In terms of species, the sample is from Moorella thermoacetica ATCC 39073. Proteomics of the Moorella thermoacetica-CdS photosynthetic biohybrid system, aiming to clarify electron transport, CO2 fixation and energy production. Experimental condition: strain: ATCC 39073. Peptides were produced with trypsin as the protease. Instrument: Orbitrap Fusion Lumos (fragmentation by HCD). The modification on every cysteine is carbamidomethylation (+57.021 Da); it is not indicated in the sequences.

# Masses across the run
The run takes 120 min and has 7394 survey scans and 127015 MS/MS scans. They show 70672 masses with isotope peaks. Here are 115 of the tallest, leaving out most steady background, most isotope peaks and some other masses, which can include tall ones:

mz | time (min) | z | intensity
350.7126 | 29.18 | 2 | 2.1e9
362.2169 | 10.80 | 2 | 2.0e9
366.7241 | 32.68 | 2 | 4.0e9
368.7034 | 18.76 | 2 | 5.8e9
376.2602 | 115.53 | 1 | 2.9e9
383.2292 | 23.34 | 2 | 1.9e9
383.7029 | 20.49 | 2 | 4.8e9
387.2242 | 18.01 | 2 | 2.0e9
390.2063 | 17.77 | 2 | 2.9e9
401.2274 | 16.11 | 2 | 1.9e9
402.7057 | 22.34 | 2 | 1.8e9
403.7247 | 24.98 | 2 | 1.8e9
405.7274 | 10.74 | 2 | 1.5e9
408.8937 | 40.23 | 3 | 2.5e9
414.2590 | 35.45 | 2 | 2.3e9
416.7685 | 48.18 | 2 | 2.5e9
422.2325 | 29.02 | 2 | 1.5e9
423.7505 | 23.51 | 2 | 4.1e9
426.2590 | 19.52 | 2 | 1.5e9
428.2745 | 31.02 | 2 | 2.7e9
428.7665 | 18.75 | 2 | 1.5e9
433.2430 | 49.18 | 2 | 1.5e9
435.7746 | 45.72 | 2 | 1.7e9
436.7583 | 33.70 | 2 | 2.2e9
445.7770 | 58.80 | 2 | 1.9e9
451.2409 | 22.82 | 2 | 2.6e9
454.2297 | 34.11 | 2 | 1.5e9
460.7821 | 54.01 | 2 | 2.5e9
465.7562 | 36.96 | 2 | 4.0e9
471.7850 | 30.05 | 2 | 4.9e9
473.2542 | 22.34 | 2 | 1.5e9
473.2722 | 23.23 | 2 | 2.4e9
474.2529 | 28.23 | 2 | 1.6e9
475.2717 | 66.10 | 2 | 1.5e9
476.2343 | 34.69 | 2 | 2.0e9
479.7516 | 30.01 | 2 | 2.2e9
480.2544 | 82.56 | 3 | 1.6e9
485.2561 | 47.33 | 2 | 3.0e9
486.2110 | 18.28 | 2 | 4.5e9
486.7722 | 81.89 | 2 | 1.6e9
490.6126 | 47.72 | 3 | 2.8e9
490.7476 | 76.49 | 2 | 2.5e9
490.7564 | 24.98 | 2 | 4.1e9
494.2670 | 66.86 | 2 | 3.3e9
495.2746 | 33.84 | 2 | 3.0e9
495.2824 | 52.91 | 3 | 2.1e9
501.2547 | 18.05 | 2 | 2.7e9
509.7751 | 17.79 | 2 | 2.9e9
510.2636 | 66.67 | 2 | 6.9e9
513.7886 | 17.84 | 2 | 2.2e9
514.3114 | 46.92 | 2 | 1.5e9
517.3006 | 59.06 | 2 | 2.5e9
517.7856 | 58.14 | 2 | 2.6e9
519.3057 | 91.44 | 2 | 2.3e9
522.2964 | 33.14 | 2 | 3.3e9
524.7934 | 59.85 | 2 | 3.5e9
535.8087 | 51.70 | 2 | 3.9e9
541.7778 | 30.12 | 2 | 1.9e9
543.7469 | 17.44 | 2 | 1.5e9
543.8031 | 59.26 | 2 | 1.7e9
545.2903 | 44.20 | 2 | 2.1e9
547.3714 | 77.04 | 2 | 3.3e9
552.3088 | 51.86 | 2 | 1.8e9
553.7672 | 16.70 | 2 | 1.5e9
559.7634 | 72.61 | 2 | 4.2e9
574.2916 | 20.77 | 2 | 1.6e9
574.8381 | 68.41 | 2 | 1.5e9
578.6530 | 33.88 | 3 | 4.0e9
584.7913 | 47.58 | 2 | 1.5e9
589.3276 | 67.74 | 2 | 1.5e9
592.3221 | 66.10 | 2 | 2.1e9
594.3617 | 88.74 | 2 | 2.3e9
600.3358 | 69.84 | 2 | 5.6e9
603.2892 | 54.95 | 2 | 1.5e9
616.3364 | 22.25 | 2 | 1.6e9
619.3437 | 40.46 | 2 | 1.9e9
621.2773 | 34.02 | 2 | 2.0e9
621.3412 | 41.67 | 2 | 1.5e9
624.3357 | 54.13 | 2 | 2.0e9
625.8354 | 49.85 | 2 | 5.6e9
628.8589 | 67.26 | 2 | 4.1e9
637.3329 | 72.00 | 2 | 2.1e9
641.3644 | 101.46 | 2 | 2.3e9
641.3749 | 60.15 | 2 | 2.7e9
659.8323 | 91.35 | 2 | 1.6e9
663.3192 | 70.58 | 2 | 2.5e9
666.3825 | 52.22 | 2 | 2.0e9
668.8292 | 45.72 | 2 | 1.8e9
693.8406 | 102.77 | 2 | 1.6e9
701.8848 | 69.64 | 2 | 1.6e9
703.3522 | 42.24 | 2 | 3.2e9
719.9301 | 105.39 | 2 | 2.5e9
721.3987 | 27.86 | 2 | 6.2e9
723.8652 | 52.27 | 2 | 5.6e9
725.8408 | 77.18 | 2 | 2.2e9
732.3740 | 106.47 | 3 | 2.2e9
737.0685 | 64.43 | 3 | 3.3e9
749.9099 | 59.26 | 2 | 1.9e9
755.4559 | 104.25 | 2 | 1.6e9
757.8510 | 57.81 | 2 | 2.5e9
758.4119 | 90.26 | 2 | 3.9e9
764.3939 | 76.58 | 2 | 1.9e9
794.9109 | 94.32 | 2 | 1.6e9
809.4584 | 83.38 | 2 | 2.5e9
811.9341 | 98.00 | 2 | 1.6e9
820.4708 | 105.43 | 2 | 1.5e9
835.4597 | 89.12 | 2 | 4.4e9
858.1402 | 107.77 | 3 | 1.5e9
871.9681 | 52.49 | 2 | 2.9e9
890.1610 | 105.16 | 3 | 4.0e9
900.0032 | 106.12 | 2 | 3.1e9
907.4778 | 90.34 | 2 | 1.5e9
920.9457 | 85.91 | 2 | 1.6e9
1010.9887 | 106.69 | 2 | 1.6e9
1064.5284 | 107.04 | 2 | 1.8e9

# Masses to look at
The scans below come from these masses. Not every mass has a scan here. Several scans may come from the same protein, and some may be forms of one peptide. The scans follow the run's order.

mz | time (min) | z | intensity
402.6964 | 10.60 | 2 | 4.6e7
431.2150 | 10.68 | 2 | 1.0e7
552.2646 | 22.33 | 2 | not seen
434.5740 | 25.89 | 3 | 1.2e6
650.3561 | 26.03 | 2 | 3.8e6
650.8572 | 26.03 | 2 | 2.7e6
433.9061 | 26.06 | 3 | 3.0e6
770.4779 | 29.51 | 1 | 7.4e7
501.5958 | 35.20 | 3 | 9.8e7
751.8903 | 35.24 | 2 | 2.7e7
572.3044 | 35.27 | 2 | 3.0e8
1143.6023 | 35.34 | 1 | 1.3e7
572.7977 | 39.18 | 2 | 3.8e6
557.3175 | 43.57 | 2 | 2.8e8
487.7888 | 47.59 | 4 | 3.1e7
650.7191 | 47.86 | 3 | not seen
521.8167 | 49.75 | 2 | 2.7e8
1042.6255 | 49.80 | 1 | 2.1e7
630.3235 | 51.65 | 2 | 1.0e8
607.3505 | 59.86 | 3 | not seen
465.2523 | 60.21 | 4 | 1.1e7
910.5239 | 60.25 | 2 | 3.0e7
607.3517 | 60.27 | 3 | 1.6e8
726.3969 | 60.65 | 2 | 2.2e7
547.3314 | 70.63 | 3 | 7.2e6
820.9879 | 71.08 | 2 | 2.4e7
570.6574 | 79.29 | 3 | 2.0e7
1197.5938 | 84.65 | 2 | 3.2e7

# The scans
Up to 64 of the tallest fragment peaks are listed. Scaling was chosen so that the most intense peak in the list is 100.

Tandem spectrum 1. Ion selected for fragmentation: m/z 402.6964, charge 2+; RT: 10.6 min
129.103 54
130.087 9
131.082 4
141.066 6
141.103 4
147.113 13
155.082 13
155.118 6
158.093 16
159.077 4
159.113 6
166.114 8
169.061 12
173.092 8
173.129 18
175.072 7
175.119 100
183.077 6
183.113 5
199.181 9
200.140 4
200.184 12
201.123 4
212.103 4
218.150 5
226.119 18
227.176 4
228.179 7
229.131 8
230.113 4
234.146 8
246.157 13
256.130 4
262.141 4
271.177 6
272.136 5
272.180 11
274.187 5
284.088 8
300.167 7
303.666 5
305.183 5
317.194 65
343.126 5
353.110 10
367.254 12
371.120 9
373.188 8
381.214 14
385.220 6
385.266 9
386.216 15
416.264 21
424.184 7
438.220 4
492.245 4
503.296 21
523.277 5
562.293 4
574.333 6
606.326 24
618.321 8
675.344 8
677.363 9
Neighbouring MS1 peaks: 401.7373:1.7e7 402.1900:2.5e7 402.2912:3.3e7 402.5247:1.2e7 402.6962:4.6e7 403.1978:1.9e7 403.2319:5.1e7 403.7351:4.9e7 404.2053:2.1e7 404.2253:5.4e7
Assigned peaks:
ion	m/z
y1 +R	175.119
y2 +A	246.157
y3 +A	317.194
y4 +V	416.264
y5 +S	503.296
y6 +D	618.321
y7 +G	675.344
y1-NH3	158.093
y2-NH3	229.131
y3-NH3	300.167
b2-H2O	169.061
b3-H2O	284.088
b4-H2O	371.120
a2	159.077
Peptide call: EGDSVAAR
Probability: 99%

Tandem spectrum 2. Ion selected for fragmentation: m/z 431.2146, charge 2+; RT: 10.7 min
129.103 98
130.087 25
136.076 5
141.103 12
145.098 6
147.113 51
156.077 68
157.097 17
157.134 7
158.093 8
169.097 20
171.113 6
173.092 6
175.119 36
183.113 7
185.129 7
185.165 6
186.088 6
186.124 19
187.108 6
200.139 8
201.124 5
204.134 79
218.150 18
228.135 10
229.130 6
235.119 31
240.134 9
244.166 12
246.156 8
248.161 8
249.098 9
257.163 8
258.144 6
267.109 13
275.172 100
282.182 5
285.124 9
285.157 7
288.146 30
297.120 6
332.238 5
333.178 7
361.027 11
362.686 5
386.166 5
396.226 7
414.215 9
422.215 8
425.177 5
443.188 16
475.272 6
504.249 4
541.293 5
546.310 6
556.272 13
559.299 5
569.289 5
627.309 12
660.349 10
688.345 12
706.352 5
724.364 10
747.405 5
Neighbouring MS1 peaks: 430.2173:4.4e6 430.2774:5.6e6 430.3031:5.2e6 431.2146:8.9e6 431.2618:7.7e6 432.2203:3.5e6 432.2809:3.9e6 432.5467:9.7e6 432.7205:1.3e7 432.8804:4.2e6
Assigned peaks:
ion	m/z
y1 +H	156.077
y3 +TE	386.166
y4 +G	443.188
y5 +I	556.272
y6 +A	627.309
y7 +P	724.364
y7++	362.686
b2 +HP	235.119
b7	706.352
y2-H2O	267.109
y4-H2O	425.177
b3-H2O	288.146
b6-H2O	559.299
b7-H2O	688.345
int PAI	282.182
Peptide call: HPAIGTEH
Probability: 99%

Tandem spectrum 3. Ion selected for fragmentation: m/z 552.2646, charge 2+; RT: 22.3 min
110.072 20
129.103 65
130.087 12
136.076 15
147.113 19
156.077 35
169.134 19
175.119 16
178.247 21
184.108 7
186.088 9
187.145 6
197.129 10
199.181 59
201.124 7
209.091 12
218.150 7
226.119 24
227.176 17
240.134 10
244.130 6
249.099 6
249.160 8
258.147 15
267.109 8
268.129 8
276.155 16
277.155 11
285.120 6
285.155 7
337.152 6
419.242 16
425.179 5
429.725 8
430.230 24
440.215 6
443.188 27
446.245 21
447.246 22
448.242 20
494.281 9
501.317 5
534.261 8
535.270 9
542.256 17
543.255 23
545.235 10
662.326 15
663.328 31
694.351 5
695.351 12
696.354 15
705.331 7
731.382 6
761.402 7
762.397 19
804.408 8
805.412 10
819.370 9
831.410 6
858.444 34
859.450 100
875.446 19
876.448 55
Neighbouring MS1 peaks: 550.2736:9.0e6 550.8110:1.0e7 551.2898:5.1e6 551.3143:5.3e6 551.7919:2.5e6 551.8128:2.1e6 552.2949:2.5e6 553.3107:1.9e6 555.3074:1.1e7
Assigned peaks:
ion	m/z
y1 +H	156.077
y2 +E	285.120
y4 +GT	443.188
y5 +V	542.256
y6 +Y	705.331
y7 +N	819.370
b2 +QG	186.088
b3 +V	285.155
y2-H2O	267.109
y4-H2O	425.179
b3-NH3	268.129
b5-NH3	545.235
prec-H2O++	543.255
immonium H	110.072
immonium Y	136.076
Peptide call: QGVNYVGTEH
Probability: 90%

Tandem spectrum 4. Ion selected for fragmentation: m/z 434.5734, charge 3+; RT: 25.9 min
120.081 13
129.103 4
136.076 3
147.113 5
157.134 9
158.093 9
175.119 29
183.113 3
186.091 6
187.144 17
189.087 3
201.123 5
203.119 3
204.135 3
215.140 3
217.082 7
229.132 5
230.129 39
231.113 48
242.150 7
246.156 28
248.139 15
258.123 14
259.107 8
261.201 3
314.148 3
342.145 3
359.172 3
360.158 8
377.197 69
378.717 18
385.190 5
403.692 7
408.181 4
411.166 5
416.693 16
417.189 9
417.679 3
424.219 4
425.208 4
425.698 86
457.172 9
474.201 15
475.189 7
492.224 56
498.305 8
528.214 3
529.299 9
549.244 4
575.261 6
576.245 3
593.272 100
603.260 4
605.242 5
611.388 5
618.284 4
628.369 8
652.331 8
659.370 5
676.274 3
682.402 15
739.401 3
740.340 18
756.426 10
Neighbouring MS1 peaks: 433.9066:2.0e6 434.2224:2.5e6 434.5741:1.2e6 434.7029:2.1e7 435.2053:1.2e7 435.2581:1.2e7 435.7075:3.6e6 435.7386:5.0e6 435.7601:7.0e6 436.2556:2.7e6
Assigned peaks:
ion	m/z
y1 +R	175.119
y2 +A	246.156
y5 +NEE	618.284
b4	498.305
b5 +L	611.388
y1-NH3	158.093
y2-NH3	229.132
b2-NH3++	120.081
Peptide call: RVLELANEEAR picked at isotope +2
Probability: 50%
Not ruled out: other, 50%

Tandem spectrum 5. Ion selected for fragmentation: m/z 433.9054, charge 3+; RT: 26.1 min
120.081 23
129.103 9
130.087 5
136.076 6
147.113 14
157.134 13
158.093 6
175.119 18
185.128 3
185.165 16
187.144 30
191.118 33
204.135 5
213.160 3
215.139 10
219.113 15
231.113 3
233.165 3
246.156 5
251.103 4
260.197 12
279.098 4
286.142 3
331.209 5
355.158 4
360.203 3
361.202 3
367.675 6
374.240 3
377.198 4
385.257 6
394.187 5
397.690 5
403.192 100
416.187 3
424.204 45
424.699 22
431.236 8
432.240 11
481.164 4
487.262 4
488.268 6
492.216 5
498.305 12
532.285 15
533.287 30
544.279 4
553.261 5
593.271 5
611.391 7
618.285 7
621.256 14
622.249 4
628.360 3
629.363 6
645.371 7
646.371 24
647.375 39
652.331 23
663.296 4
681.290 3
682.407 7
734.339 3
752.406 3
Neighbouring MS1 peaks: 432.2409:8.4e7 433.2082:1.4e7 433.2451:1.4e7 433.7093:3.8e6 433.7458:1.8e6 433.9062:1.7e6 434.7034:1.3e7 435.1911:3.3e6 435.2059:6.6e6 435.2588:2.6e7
Assigned peaks:
ion	m/z
y1 +R	175.119
y2 +A	246.156
y5 +NEE	618.285
b4	498.305
b5 +L	611.391
y1-NH3	158.093
b2-NH3++	120.081
Peptide call: RVLELANEEAR
Probability: 90%

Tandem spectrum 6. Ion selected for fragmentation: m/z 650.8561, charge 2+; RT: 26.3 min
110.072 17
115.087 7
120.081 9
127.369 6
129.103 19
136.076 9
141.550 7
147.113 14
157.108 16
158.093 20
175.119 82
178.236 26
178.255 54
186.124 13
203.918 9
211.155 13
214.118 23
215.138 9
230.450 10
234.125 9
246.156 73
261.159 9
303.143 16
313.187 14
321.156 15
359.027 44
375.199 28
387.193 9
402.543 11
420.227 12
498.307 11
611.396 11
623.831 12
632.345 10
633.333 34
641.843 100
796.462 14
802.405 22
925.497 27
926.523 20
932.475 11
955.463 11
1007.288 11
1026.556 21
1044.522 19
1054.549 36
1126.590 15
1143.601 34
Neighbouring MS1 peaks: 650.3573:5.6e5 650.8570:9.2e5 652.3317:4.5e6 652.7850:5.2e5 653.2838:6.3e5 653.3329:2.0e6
Assigned peaks:
ion	m/z
y1 +R	175.119
y2 +A	246.156
y3 +E	375.199
y7	802.405
y9 +LE	1044.522
y10 +V	1143.601
b4	498.307
b5 +L	611.396
b7 +AN	796.462
b8 +E	925.497
b9 +E	1054.549
y1-H2O	157.108
y1-NH3	158.093
y10-NH3	1126.590
a9	1026.556
prec-NH3++	641.843
Peptide call: RVLELANEEAR picked at isotope +1
Probability: 99%

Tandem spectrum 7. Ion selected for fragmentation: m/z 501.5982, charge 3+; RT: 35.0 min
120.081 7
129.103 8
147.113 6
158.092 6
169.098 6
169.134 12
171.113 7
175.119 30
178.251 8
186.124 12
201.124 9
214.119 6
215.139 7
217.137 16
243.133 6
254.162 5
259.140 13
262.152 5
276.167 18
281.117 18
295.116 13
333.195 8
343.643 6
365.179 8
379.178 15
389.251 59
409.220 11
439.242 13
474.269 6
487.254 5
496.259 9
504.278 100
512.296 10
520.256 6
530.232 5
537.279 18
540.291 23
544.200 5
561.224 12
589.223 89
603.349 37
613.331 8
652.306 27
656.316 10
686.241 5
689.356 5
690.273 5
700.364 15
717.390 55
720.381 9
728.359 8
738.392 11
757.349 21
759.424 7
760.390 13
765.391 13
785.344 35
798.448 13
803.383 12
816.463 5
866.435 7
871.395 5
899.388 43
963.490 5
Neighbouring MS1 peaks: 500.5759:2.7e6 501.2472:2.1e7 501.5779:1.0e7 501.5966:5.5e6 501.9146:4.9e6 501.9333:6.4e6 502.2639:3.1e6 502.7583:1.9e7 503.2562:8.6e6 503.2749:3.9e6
Assigned peaks:
ion	m/z
y1 +R	175.119
y2 +S	262.152
y3 +F	409.220
y4 +Q	537.279
y5 +D	652.306
y6 +L	765.391
y7 +T	866.435
y8 +P	963.490
b2 +RP	254.162
b4 +GQ	439.242
b5 +T	540.291
b7 +PT	738.392
y1-NH3	158.092
y4-NH3	520.256
b7-H2O	720.381
b12-NH3++	656.316
a5	512.296
immonium F	120.081
Peptide call: RPGQTPTLDQFSR
Probability: 99%

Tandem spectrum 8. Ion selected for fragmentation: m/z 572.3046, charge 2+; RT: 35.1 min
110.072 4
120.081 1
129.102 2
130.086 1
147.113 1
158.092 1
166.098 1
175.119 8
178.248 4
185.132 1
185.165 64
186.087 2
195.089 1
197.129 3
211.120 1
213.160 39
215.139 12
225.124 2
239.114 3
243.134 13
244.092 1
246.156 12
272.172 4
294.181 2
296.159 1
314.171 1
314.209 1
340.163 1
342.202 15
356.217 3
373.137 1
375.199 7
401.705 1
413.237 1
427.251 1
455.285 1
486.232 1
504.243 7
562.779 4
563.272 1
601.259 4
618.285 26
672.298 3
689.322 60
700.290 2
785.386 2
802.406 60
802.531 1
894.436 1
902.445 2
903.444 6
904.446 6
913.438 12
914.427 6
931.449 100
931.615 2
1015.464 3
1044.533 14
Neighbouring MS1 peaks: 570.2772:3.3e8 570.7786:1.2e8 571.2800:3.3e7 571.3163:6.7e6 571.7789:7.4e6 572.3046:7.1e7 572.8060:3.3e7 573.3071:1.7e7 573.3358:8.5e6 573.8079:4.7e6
Compared with scan 5, the neutral mass is about 156.10 Da lighter. Recurring here: scan 5's y1, y2 and y5. Moved by the same mass: scan 5's b4 to 342.202 (b3 here), b5 to 455.285 (b4 here).
Assigned peaks:
ion	m/z
y1 +R	175.119
y2 +A	246.156
y3 +E	375.199
y4 +E	504.243
y5 +N	618.285
y6 +A	689.322
y7 +L	802.406
y7++	401.705
y8 +E	931.449
y9 +L	1044.533
b2 +VL	213.160
b3 +E	342.202
b4 +L	455.285
y1-NH3	158.092
y4-H2O	486.232
y5-NH3	601.259
y6-NH3	672.298
y7-NH3	785.386
y8-H2O	913.438
y8-NH3	914.427
a2	185.165
a3	314.209
int AN	186.087
int LE-CO	215.139
int LE-H2O	225.124
int LE	243.134
int NE	244.092
int ELA-H2O	296.159
int ELA	314.171
int LEL	356.217
int NEE	373.137
Peptide call: VLELANEEAR
Probability: 99%

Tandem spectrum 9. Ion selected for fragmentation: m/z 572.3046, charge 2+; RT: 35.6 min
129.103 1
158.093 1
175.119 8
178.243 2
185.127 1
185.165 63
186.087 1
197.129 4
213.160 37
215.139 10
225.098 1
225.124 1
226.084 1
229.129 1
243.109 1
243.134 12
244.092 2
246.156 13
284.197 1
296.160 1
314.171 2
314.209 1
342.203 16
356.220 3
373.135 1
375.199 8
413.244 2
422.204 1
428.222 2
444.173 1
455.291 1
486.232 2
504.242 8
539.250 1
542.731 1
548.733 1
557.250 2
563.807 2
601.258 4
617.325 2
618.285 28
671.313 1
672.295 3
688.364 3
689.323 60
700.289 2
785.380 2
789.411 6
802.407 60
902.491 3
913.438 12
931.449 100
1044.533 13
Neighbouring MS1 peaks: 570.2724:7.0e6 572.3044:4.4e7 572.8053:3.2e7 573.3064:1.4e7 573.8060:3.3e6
Same precursor as scan 8 and at about the same time. The peaks in common include that scan's y2, y3, y4, y5, y6, y7, y8 and y9.
Assigned peaks:
ion	m/z
y1 +R	175.119
y2 +A	246.156
y3 +E	375.199
y4 +E	504.242
y5 +N	618.285
y6 +A	689.323
y7 +L	802.407
y8 +E	931.449
y9 +L	1044.533
b2 +VL	213.160
b3 +E	342.203
b4 +L	455.291
y1-NH3	158.093
y2-NH3	229.129
y4-H2O	486.232
y5-NH3	601.258
y6-H2O	671.313
y6-NH3	672.295
y7-NH3	785.380
y8-H2O	913.438
a2	185.165
a3	314.209
int LA	185.127
int AN	186.087
int LE-CO	215.139
int LE-H2O	225.124
int NE-H2O	226.084
int LE	243.134
int NE	244.092
int ELA-H2O	296.160
int ELA	314.171
int LEL	356.220
int NEE	373.135
int ANEE	444.173
Peptide call: VLELANEEAR
Probability: 99%

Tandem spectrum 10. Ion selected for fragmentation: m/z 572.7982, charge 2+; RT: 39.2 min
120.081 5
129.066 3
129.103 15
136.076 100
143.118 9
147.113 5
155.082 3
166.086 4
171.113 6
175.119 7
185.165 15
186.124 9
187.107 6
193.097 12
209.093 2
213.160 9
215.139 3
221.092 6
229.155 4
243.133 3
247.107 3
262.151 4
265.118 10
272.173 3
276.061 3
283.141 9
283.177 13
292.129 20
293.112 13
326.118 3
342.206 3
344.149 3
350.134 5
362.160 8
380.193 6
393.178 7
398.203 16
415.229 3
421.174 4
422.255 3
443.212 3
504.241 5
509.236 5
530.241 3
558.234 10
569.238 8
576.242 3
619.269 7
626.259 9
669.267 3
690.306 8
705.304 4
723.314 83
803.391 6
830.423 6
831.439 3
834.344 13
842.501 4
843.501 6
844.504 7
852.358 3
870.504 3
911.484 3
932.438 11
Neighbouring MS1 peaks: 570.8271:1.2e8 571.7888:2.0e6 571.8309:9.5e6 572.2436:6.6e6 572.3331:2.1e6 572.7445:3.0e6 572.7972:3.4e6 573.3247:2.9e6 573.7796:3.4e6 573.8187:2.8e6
Against scan 8, the neutral mass is about 0.99 Da heavier. The peaks in common include that scan's b2, b3, y1 and y4. Shifted by that mass: scan 8's y5 to 619.269, y6 to 690.306, y7 to 803.391, y8 to 932.438.
Assigned peaks:
ion	m/z
y1 +R	175.119
y4 +EEA	504.241
y5 +N(deam)	619.269
y6 +A	690.306
y7 +L	803.391
y8 +E	932.438
b2 +VL	213.160
b3 +E	342.206
a2	185.165
Peptide call: VLELAN(deam)EEAR
Probability: 85%
Not ruled out: other, 15%

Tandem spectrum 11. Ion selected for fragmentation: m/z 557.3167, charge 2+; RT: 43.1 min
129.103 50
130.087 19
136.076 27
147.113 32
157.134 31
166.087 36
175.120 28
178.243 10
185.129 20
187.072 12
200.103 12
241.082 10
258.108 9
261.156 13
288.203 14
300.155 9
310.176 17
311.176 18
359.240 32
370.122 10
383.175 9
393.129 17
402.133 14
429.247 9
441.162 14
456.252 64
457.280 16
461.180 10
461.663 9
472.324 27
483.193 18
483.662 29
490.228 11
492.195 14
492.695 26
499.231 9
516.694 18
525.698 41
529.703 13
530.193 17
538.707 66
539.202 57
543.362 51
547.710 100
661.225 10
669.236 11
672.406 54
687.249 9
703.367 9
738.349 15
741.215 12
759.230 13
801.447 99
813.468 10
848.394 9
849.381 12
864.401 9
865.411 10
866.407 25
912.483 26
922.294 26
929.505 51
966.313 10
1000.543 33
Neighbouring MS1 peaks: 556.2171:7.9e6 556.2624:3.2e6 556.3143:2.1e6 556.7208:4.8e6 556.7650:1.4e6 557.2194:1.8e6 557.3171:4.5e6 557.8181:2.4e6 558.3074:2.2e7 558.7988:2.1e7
Assigned peaks:
ion	m/z
y1 +R	175.120
y2 +L	288.203
y3 +A	359.240
y4 +L	472.324
y5 +A	543.362
y6 +E	672.406
y7 +E	801.447
y8 +Q	929.505
y9 +A	1000.543
b2 +LA	185.129
y8-NH3	912.483
y8-H2O++	456.252
a2	157.134
Peptide call: LAQEEALALR
Probability: 99%

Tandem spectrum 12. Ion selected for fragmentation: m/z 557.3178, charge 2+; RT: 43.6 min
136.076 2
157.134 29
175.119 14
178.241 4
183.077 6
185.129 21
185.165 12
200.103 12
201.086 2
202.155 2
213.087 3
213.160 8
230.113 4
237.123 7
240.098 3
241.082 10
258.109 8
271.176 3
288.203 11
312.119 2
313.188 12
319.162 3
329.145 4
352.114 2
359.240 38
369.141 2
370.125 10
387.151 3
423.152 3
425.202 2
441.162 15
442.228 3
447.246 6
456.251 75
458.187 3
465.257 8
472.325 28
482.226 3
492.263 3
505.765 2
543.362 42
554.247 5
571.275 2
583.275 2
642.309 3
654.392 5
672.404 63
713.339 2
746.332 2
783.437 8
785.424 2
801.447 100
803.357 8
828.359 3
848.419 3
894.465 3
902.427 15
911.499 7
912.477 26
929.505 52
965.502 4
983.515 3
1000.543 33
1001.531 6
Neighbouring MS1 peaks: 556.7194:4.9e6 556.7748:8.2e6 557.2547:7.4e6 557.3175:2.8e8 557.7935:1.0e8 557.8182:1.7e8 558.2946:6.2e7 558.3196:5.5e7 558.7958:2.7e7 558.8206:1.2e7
The same precursor as scan 11. Shared peaks include scan 11's y2, y3, y4, y5, y6, y7, y8 and y9.
Assigned peaks:
ion	m/z
y1 +R	175.119
y2 +L	288.203
y3 +A	359.240
y4 +L	472.325
y5 +A	543.362
y6 +E	672.404
y7 +E	801.447
y8 +Q	929.505
y8++	465.257
y9 +A	1000.543
b2 +LA	185.129
b3 +Q	313.188
b4 +E	442.228
b5 +E	571.275
b6 +A	642.309
y2-NH3	271.176
y6-H2O	654.392
y7-H2O	783.437
y8-H2O	911.499
y8-NH3	912.477
y8-H2O++	456.251
y9-NH3	983.515
y9-NH3++	492.263
b4-NH3	425.202
b5-NH3	554.247
a2	157.134
int EA-H2O	183.077
int AQ	200.103
int EA	201.086
int QE-CO	230.113
int QE-H2O	240.098
int QE	258.109
int AQE	329.145
int QEE-H2O	369.141
int QEE	387.151
int AQEE	458.187
Peptide call: LAQEEALALR
Probability: 99%

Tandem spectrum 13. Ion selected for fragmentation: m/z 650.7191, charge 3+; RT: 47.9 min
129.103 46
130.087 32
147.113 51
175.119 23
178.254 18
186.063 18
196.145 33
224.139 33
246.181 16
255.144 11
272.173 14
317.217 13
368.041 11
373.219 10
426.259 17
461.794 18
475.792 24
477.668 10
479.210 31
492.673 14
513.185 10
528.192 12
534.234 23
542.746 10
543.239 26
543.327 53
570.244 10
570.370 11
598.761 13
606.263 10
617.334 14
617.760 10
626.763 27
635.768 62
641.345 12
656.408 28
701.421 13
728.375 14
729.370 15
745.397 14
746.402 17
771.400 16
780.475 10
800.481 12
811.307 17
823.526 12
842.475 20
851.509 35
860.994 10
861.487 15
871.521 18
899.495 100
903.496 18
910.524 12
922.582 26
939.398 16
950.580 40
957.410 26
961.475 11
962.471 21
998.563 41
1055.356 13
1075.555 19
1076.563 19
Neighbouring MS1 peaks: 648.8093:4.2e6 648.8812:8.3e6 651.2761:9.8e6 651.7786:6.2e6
Assigned peaks:
ion	m/z
y1 +R	175.119
y2 +P	272.173
y3 +T	373.219
y5 +GL	543.327
y6 +L	656.408
y8 +GE	842.475
y9 +G	899.495
y10 +V	998.563
y17++	860.994
y18++ +V	910.524
b7	780.475
b8 +A	851.509
b8++	426.259
b9 +V	950.580
b9++	475.792
y2-NH3	255.144
b6-H2O++	317.217
a9	922.582
Peptide call: KVIRPGEAVVGGELGLTPR picked at isotope +2
Probability: 99%

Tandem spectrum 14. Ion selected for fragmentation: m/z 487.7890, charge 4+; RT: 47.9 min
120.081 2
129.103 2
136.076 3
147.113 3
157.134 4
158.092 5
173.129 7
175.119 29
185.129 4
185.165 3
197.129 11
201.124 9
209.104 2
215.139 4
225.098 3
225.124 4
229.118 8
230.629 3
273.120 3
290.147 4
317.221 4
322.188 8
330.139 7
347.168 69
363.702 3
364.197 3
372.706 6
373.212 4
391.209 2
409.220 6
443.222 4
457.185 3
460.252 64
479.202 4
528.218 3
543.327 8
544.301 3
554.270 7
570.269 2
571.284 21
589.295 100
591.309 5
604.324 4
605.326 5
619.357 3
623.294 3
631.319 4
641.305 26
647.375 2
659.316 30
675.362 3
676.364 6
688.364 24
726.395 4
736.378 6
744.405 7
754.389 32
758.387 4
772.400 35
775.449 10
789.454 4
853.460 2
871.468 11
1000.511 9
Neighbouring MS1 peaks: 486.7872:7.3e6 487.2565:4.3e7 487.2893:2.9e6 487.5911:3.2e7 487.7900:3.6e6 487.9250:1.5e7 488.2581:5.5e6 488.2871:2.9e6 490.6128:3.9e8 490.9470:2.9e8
Assigned peaks:
ion	m/z
y1 +R	175.119
y3 +TP	373.212
y5 +GL	543.327
y15++	726.395
y1-NH3	158.092
Peptide call: KVIRPGEAVVGGELGLTPR
Probability: 60%
Not ruled out: other, 40%
Apparently also in the isolation window: IAHSYSLVELGDR (3+), giving b2 185.129, y2 290.147, b3 322.188, y3 347.168, b4 409.220, y4 460.252, y5 589.295, b6 659.316, y6 688.364, b7 772.400, b8 871.468, b9 1000.511

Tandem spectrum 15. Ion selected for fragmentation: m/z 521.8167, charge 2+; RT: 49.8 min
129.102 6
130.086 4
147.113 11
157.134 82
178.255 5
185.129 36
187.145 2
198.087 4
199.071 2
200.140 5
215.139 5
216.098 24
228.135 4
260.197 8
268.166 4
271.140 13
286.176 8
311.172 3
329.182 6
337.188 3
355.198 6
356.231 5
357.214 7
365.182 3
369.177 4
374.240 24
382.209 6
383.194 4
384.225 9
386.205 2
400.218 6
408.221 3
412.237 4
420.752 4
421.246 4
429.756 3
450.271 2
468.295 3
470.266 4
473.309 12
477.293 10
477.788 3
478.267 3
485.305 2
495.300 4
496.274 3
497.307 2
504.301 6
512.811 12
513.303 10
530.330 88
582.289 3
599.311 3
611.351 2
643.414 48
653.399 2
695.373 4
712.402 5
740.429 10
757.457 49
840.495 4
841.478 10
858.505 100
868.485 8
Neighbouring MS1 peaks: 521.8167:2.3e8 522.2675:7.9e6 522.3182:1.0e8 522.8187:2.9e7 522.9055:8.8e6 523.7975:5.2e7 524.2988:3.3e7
Assigned peaks:
ion	m/z
y1 +K	147.113
y2 +I	260.197
y3 +N	374.240
y4 +V	473.309
y5 +G	530.330
y6 +L	643.414
y7 +N	757.457
y8 +T	858.505
y8++	429.756
b2 +AL	185.129
b3 +T	286.176
b4 +N	400.218
b5 +L	513.303
y1-H2O	129.102
y1-NH3	130.086
y3-H2O	356.231
y3-NH3	357.214
y7-NH3	740.429
y8-H2O	840.495
y8-NH3	841.478
y8-H2O++	420.752
y8-NH3++	421.246
y9-H2O++	477.293
y9-NH3++	477.788
b3-H2O	268.166
b4-H2O	382.209
b4-NH3	383.194
b5-NH3	496.274
a2	157.134
a5	485.305
prec-H2O++	512.811
int LT-CO	187.145
int TN-H2O	198.087
int NL-CO	200.140
int LT	215.139
int TN	216.098
int NL	228.135
int GVN	271.140
int LTN-H2O	311.172
int LTN	329.182
int NLGV	384.225
int TNLG	386.205
Peptide call: ALTNLGVNIK
Probability: 99%

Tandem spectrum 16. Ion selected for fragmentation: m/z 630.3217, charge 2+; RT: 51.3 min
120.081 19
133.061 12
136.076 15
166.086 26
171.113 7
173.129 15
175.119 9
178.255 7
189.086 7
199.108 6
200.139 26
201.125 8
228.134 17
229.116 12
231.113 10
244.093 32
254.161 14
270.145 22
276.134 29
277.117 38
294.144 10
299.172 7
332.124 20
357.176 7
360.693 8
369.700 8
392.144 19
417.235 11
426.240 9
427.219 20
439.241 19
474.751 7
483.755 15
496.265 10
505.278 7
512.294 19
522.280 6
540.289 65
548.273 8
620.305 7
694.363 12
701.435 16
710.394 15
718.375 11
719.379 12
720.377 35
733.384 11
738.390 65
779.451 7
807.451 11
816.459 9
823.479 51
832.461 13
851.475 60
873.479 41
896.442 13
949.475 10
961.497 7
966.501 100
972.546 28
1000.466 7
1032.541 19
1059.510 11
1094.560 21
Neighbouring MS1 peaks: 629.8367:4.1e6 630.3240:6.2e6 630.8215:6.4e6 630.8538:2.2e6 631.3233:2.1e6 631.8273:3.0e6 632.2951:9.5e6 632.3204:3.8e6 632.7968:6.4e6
Compared with scan 7, the neutral mass is about 243.14 Da lighter. Shared peaks include that scan's b2, b4, b5 and b7. Moved by the same mass: scan 7's y4 to 294.144 (y2 here).
Assigned peaks:
ion	m/z
y1 +F	166.086
y2 +Q	294.144
b2 +RP	254.161
b4 +GQ	439.241
b5 +T	540.289
b7 +PT	738.390
b7++	369.700
b8 +L	851.475
b8++	426.240
b9 +D	966.501
b9++	483.755
b10 +Q	1094.560
y2-H2O	276.134
y2-NH3	277.117
y3-NH3	392.144
b5-H2O	522.280
b7-H2O	720.377
b7-H2O++	360.693
b8-H2O++	417.235
b9-H2O++	474.751
a5	512.294
a7	710.394
a8	823.479
int TP-CO	171.113
int TP	199.108
int LD-CO	201.125
int LD	229.116
int DQ	244.093
int LDQ	357.176
int PTLD	427.219
immonium F	120.081
Peptide call: RPGQTPTLDQF
Probability: 99%

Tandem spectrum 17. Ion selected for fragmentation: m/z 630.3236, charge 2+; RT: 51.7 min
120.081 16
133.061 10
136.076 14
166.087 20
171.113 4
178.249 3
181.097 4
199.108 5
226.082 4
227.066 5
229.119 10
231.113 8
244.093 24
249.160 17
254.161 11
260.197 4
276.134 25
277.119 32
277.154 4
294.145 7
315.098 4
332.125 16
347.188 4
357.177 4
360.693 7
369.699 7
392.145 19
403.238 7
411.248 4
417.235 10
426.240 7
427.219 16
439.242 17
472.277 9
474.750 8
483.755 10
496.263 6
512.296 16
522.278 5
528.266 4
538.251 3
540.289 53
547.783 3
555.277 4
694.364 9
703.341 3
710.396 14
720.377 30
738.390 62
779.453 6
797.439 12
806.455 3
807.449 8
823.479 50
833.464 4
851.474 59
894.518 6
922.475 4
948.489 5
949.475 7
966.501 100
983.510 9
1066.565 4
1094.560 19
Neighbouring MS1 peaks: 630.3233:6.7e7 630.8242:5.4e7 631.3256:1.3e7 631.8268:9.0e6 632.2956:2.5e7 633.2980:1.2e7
Same precursor as scan 16 and at about the same time. Recurring here: that scan's b7++, b8, b8++, b9, b9++, b10, y1 and y2.
Assigned peaks:
ion	m/z
y1 +F	166.087
y2 +Q	294.145
b2 +RP	254.161
b4 +GQ	439.242
b5 +T	540.289
b7 +PT	738.390
b7++	369.699
b8 +L	851.474
b8++	426.240
b9 +D	966.501
b9++	483.755
b10 +Q	1094.560
b10++	547.783
y2-H2O	276.134
y2-NH3	277.119
y3-NH3	392.145
b5-H2O	522.278
b7-H2O	720.377
b7-H2O++	360.693
b8-H2O	833.464
b8-H2O++	417.235
b9-H2O	948.489
b9-H2O++	474.750
a4	411.248
a5	512.296
a7	710.396
a8	823.479
a10	1066.565
int TP-CO	171.113
int TP-H2O	181.097
int TP	199.108
int LD	229.119
int DQ	244.093
int LDQ	357.177
int PTLD	427.219
int PTLDQ	555.277
immonium F	120.081
Peptide call: RPGQTPTLDQF
Probability: 99%

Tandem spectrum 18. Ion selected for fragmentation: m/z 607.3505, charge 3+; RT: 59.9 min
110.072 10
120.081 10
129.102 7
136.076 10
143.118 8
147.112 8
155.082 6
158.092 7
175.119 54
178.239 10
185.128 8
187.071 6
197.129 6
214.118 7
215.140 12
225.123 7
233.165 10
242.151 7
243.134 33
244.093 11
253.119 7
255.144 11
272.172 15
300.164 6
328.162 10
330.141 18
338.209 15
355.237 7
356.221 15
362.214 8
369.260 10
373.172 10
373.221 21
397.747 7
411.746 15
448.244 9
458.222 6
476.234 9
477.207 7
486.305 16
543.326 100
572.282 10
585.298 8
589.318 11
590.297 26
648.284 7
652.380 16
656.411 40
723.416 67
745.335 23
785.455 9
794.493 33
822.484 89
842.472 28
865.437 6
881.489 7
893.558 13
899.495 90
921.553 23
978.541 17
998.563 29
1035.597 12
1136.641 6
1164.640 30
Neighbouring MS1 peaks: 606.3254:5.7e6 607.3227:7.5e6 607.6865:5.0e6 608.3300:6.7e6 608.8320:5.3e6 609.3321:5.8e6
Assigned peaks:
ion	m/z
y1 +R	175.119
y2 +P	272.172
y3 +T	373.221
y4 +L	486.305
y5 +G	543.326
y6 +L	656.411
y7 +E	785.455
y8 +G	842.472
y9 +G	899.495
y10 +V	998.563
b3 +VIR	369.260
b6 +PGE	652.380
b7 +A	723.416
b7++	362.214
b8 +V	822.484
b8++	411.746
b9 +V	921.553
b11 +GG	1035.597
b12 +E	1164.640
y1-NH3	158.092
y2-NH3	255.144
y9-H2O	881.489
a8	794.493
a9	893.558
a12	1136.641
int PG	155.082
int GE	187.071
int LT-H2O	197.129
int VGG	214.118
int LT	215.140
int EL-H2O	225.123
int EL	243.134
int GGE	244.093
Peptide call: VIRPGEAVVGGELGLTPR
Probability: 99%
Apparently also in the isolation window: AGGFNPHLALVPDGEEAK (3+), giving y1 147.112, y4 476.234, y6 648.284, y7 745.335, b9 865.437

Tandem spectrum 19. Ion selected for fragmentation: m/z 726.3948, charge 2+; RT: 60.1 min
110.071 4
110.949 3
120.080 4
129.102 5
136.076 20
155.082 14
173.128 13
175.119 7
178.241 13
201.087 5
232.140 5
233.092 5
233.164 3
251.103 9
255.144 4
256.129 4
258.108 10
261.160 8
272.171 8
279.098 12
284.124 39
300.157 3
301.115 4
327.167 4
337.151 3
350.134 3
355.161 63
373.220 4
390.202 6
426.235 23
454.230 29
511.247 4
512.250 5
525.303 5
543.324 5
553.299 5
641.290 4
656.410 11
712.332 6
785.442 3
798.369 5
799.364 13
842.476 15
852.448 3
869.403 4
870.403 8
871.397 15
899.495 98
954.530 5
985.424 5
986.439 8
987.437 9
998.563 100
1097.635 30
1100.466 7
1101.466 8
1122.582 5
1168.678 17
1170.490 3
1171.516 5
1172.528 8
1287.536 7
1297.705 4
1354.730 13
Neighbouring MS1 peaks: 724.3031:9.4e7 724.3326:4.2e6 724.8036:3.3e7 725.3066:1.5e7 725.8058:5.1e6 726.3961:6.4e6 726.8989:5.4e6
Against scan 18, the neutral mass is about 368.25 Da lighter. Shared peaks include scan 18's y1, y2, y3, y5, y6, y8, y9 and y10. Shifted by that mass: that scan's b6 to 284.124 (b3 here), b7 to 355.161 (b4 here), b8 to 454.230 (b5 here), b9 to 553.299 (b6 here).
Assigned peaks:
ion	m/z
y1 +R	175.119
y2 +P	272.171
y3 +T	373.220
y5 +GL	543.324
y6 +L	656.410
y8 +GE	842.476
y9 +G	899.495
y10 +V	998.563
y11 +V	1097.635
y12 +A	1168.678
y13 +E	1297.705
y14 +G	1354.730
b2 +PG	155.082
b3 +E	284.124
b4 +A	355.161
b5 +V	454.230
b6 +V	553.299
y2-NH3	255.144
b4-H2O	337.151
a3	256.129
a4	327.167
a5	426.235
a6	525.303
int EA	201.087
int GEA	258.108
int EAV	300.157
Peptide call: PGEAVVGGELGLTPR
Probability: 99%

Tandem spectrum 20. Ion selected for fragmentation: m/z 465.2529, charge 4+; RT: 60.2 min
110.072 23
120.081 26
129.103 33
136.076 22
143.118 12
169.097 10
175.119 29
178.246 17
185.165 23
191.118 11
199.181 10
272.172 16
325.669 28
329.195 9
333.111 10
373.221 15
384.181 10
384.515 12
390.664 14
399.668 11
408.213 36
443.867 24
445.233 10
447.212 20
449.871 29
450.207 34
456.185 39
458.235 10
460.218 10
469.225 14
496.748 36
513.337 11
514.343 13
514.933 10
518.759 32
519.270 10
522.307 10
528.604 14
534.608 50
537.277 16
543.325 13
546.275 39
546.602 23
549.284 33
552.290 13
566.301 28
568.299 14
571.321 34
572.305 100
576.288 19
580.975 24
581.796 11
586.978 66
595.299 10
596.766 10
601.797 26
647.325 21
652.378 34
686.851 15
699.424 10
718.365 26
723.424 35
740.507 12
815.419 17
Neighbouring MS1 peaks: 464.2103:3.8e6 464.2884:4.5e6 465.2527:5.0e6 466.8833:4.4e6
Relative to scan 18, the neutral mass is about 37.95 Da heavier. Recurring here: that scan's b6, b7, y1, y2, y3 and y5.
Assigned peaks:
ion	m/z
y1 +R	175.119
y2 +P	272.172
y3 +T	373.221
y5 +GL	543.325
y9++	469.225
y10++ +V	518.759
y11++ +V	568.299
y16+++	549.284
y17+++ +I	586.978
b6	652.378
b7 +A	723.424
b12++	601.797
b14++ +LG	686.851
y9-H2O++	460.218
y12-NH3++	595.299
a2	185.165
Peptide call: VIRPGEAVVGGELGLTPR with a calcium ion in place of two protons (+37.947 Da) (unlocalised)
Probability: 90%

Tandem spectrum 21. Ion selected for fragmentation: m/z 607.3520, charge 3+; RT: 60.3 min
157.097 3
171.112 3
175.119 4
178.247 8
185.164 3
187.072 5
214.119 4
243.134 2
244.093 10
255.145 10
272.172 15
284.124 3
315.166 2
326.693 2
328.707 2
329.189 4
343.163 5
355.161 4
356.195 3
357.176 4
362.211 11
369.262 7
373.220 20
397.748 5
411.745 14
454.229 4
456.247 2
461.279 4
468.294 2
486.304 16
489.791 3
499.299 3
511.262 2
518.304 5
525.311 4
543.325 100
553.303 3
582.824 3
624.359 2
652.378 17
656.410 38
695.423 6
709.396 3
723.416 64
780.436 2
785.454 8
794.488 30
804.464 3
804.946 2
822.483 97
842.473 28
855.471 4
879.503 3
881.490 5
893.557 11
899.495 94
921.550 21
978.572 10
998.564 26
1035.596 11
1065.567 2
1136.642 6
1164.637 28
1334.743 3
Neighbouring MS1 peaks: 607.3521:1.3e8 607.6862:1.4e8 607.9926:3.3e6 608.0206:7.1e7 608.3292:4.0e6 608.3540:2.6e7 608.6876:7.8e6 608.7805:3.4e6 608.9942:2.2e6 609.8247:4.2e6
The same precursor as scan 18 and at about the same time. The peaks in common include scan 18's y3, y4, y5, y6, y7, y8, y9 and y10.
Assigned peaks:
ion	m/z
y1 +R	175.119
y2 +P	272.172
y3 +T	373.220
y4 +L	486.304
y5 +G	543.325
y6 +L	656.410
y6++	328.707
y7 +E	785.454
y8 +G	842.473
y9 +G	899.495
y10 +V	998.564
b3 +VIR	369.262
b6 +PGE	652.378
b6++	326.693
b7 +A	723.416
b7++	362.211
b8 +V	822.483
b8++	411.745
b9 +V	921.550
b9++	461.279
b10 +G	978.572
b10++	489.791
b11 +G	1035.596
b11++	518.304
b12 +E	1164.637
b12++	582.824
b14 +LG	1334.743
y2-NH3	255.145
y3-NH3	356.195
y4-H2O	468.294
y5-H2O	525.311
y9-H2O	881.490
a2	185.164
a7	695.423
a8	794.488
a9	893.557
a12	1136.642
int VG	157.097
int AV	171.112
int GE	187.072
int VGG	214.119
int EL	243.134
int GGE	244.093
int PGE	284.124
int VGGE	343.163
int PGEA	355.161
int GEAV	357.176
int PGEAV	454.229
Peptide call: VIRPGEAVVGGELGLTPR
Probability: 99%

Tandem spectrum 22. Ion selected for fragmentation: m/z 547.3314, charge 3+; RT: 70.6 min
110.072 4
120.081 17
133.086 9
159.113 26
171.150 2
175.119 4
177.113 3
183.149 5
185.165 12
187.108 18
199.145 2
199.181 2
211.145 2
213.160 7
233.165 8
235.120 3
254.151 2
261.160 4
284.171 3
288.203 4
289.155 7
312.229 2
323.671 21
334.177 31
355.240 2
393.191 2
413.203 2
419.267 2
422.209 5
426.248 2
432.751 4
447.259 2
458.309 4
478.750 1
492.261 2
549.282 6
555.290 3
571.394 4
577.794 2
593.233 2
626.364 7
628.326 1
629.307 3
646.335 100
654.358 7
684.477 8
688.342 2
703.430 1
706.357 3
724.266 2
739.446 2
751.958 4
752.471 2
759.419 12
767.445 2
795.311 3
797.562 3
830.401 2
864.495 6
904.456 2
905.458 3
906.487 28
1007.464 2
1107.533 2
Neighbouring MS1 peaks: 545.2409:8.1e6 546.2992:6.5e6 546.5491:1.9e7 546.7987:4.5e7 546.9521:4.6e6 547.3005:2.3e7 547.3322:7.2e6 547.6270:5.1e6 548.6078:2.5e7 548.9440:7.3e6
Relative to scan 2, this peptide measures about 778.56 Da heavier. Recurring here: that scan's b2 and b7. Shifted by that mass, divided by the ion's charge: scan 2's y7++ to 751.958 (y14++ here).
Assigned peaks:
ion	m/z
y1 +R	175.119
y2 +L	288.203
y4 +GI	458.309
y5 +L	571.394
y6 +L	684.477
y7 +I	797.562
y13++	703.430
y14++ +P	751.958
b2 +HP	235.120
b6++	289.155
b7 +E	706.357
b8++ +H	422.209
b9++ +I	478.750
b7-H2O	688.342
b8-H2O++	413.203
immonium H	110.072
Peptide call: HPAIGTEHILLGILR
Probability: 90%
Apparently also in the isolation window: SVFLPGVMSR (2+), giving b2 187.108, b3 334.177, y3 393.191, b4 447.259, y4 492.261, y5 549.282, y6 646.335, y7 759.419, y8 906.487

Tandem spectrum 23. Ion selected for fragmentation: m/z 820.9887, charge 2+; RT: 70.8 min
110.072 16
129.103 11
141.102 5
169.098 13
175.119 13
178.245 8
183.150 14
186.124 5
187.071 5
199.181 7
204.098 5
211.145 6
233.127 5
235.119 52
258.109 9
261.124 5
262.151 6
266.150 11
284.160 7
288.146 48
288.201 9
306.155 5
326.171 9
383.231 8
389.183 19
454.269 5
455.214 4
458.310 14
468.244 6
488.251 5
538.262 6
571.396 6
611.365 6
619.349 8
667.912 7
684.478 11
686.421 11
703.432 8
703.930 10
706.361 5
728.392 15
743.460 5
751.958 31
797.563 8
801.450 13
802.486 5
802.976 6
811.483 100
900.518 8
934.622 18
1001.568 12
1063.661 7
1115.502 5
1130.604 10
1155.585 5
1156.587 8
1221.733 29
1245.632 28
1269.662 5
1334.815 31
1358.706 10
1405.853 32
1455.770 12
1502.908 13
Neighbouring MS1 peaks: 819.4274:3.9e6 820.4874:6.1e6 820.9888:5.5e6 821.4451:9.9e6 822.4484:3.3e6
Assigned peaks:
ion	m/z
y1 +R	175.119
y2 +L	288.201
y4 +GI	458.310
y5 +L	571.396
y6 +L	684.478
y7 +I	797.563
y8 +H	934.622
y9 +E	1063.661
y11 +GT	1221.733
y11++	611.365
y12 +I	1334.815
y12++	667.912
y13 +A	1405.853
y13++	703.432
y14 +P	1502.908
y14++	751.958
b2 +HP	235.119
b3 +A	306.155
b3-H2O	288.146
prec-H2O++	811.483
int PA-CO	141.102
int PA	169.098
immonium H	110.072
y13++ iso1	703.930
Peptide call: HPAIGTEHILLGILR picked at isotope +1
Probability: 99%

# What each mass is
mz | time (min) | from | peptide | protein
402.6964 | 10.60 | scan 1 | EGDSVAAR | ATPases with chaperone activity, ATP-binding subunit (Q2RM39)
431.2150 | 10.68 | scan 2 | HPAIGTEH | ATPases with chaperone activity, ATP-binding subunit (Q2RM39)
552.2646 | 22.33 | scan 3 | QGVNYVGTEH | ATPases with chaperone activity, ATP-binding subunit (Q2RM39)
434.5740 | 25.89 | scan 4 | RVLELANEEAR picked at isotope +2 (uncertain) | ATPases with chaperone activity, ATP-binding subunit (Q2RM39), if the peptide is right
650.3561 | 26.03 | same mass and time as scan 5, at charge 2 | RVLELANEEAR | ATPases with chaperone activity, ATP-binding subunit (Q2RM39)
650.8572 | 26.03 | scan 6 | RVLELANEEAR picked at isotope +1 | ATPases with chaperone activity, ATP-binding subunit (Q2RM39)
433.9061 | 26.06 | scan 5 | RVLELANEEAR | ATPases with chaperone activity, ATP-binding subunit (Q2RM39)
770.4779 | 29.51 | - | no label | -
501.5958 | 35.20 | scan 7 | RPGQTPTLDQFSR | ATPases with chaperone activity, ATP-binding subunit (Q2RM39)
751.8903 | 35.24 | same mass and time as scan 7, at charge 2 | RPGQTPTLDQFSR | ATPases with chaperone activity, ATP-binding subunit (Q2RM39)
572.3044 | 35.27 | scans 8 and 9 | VLELANEEAR | ATPases with chaperone activity, ATP-binding subunit (Q2RM39)
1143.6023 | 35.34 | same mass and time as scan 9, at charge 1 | VLELANEEAR | ATPases with chaperone activity, ATP-binding subunit (Q2RM39)
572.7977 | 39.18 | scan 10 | VLELAN(deam)EEAR | ATPases with chaperone activity, ATP-binding subunit (Q2RM39)
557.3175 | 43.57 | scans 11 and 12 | LAQEEALALR | ATPases with chaperone activity, ATP-binding subunit (Q2RM39)
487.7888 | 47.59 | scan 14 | KVIRPGEAVVGGELGLTPR (uncertain) | ATPases with chaperone activity, ATP-binding subunit (Q2RM39), if the peptide is right
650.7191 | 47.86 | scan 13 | KVIRPGEAVVGGELGLTPR picked at isotope +2 | ATPases with chaperone activity, ATP-binding subunit (Q2RM39)
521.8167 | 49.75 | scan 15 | ALTNLGVNIK | ATPases with chaperone activity, ATP-binding subunit (Q2RM39)
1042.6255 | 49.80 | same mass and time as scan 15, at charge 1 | ALTNLGVNIK | ATPases with chaperone activity, ATP-binding subunit (Q2RM39)
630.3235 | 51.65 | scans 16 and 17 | RPGQTPTLDQF | ATPases with chaperone activity, ATP-binding subunit (Q2RM39)
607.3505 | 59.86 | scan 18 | VIRPGEAVVGGELGLTPR | ATPases with chaperone activity, ATP-binding subunit (Q2RM39)
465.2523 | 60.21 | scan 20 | VIRPGEAVVGGELGLTPR with a calcium ion in place of two protons (+37.947 Da) (unlocalised) | ATPases with chaperone activity, ATP-binding subunit (Q2RM39)
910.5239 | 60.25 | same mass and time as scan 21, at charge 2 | VIRPGEAVVGGELGLTPR | ATPases with chaperone activity, ATP-binding subunit (Q2RM39)
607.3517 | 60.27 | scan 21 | VIRPGEAVVGGELGLTPR | ATPases with chaperone activity, ATP-binding subunit (Q2RM39)
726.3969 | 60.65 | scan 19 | PGEAVVGGELGLTPR | ATPases with chaperone activity, ATP-binding subunit (Q2RM39)
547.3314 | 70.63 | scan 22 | HPAIGTEHILLGILR | ATPases with chaperone activity, ATP-binding subunit (Q2RM39)
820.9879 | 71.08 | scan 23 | HPAIGTEHILLGILR picked at isotope +1 | ATPases with chaperone activity, ATP-binding subunit (Q2RM39)
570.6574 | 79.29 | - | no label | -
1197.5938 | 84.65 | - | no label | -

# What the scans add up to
- Scans 1, 2, 3, 5, 6, 7, 8, 9, 10, 11, 12, 13, 15, 16, 17, 18, 19, 20, 21, 22 and 23: 13 peptides of ATPases with chaperone activity, ATP-binding subunit (Moth_0162, Q2RM39). These scans cover residues 14-56, 64-82, 85-95, 97-106 and 187-199 of its 840 residues. Scans 4 and 14 may belong here too.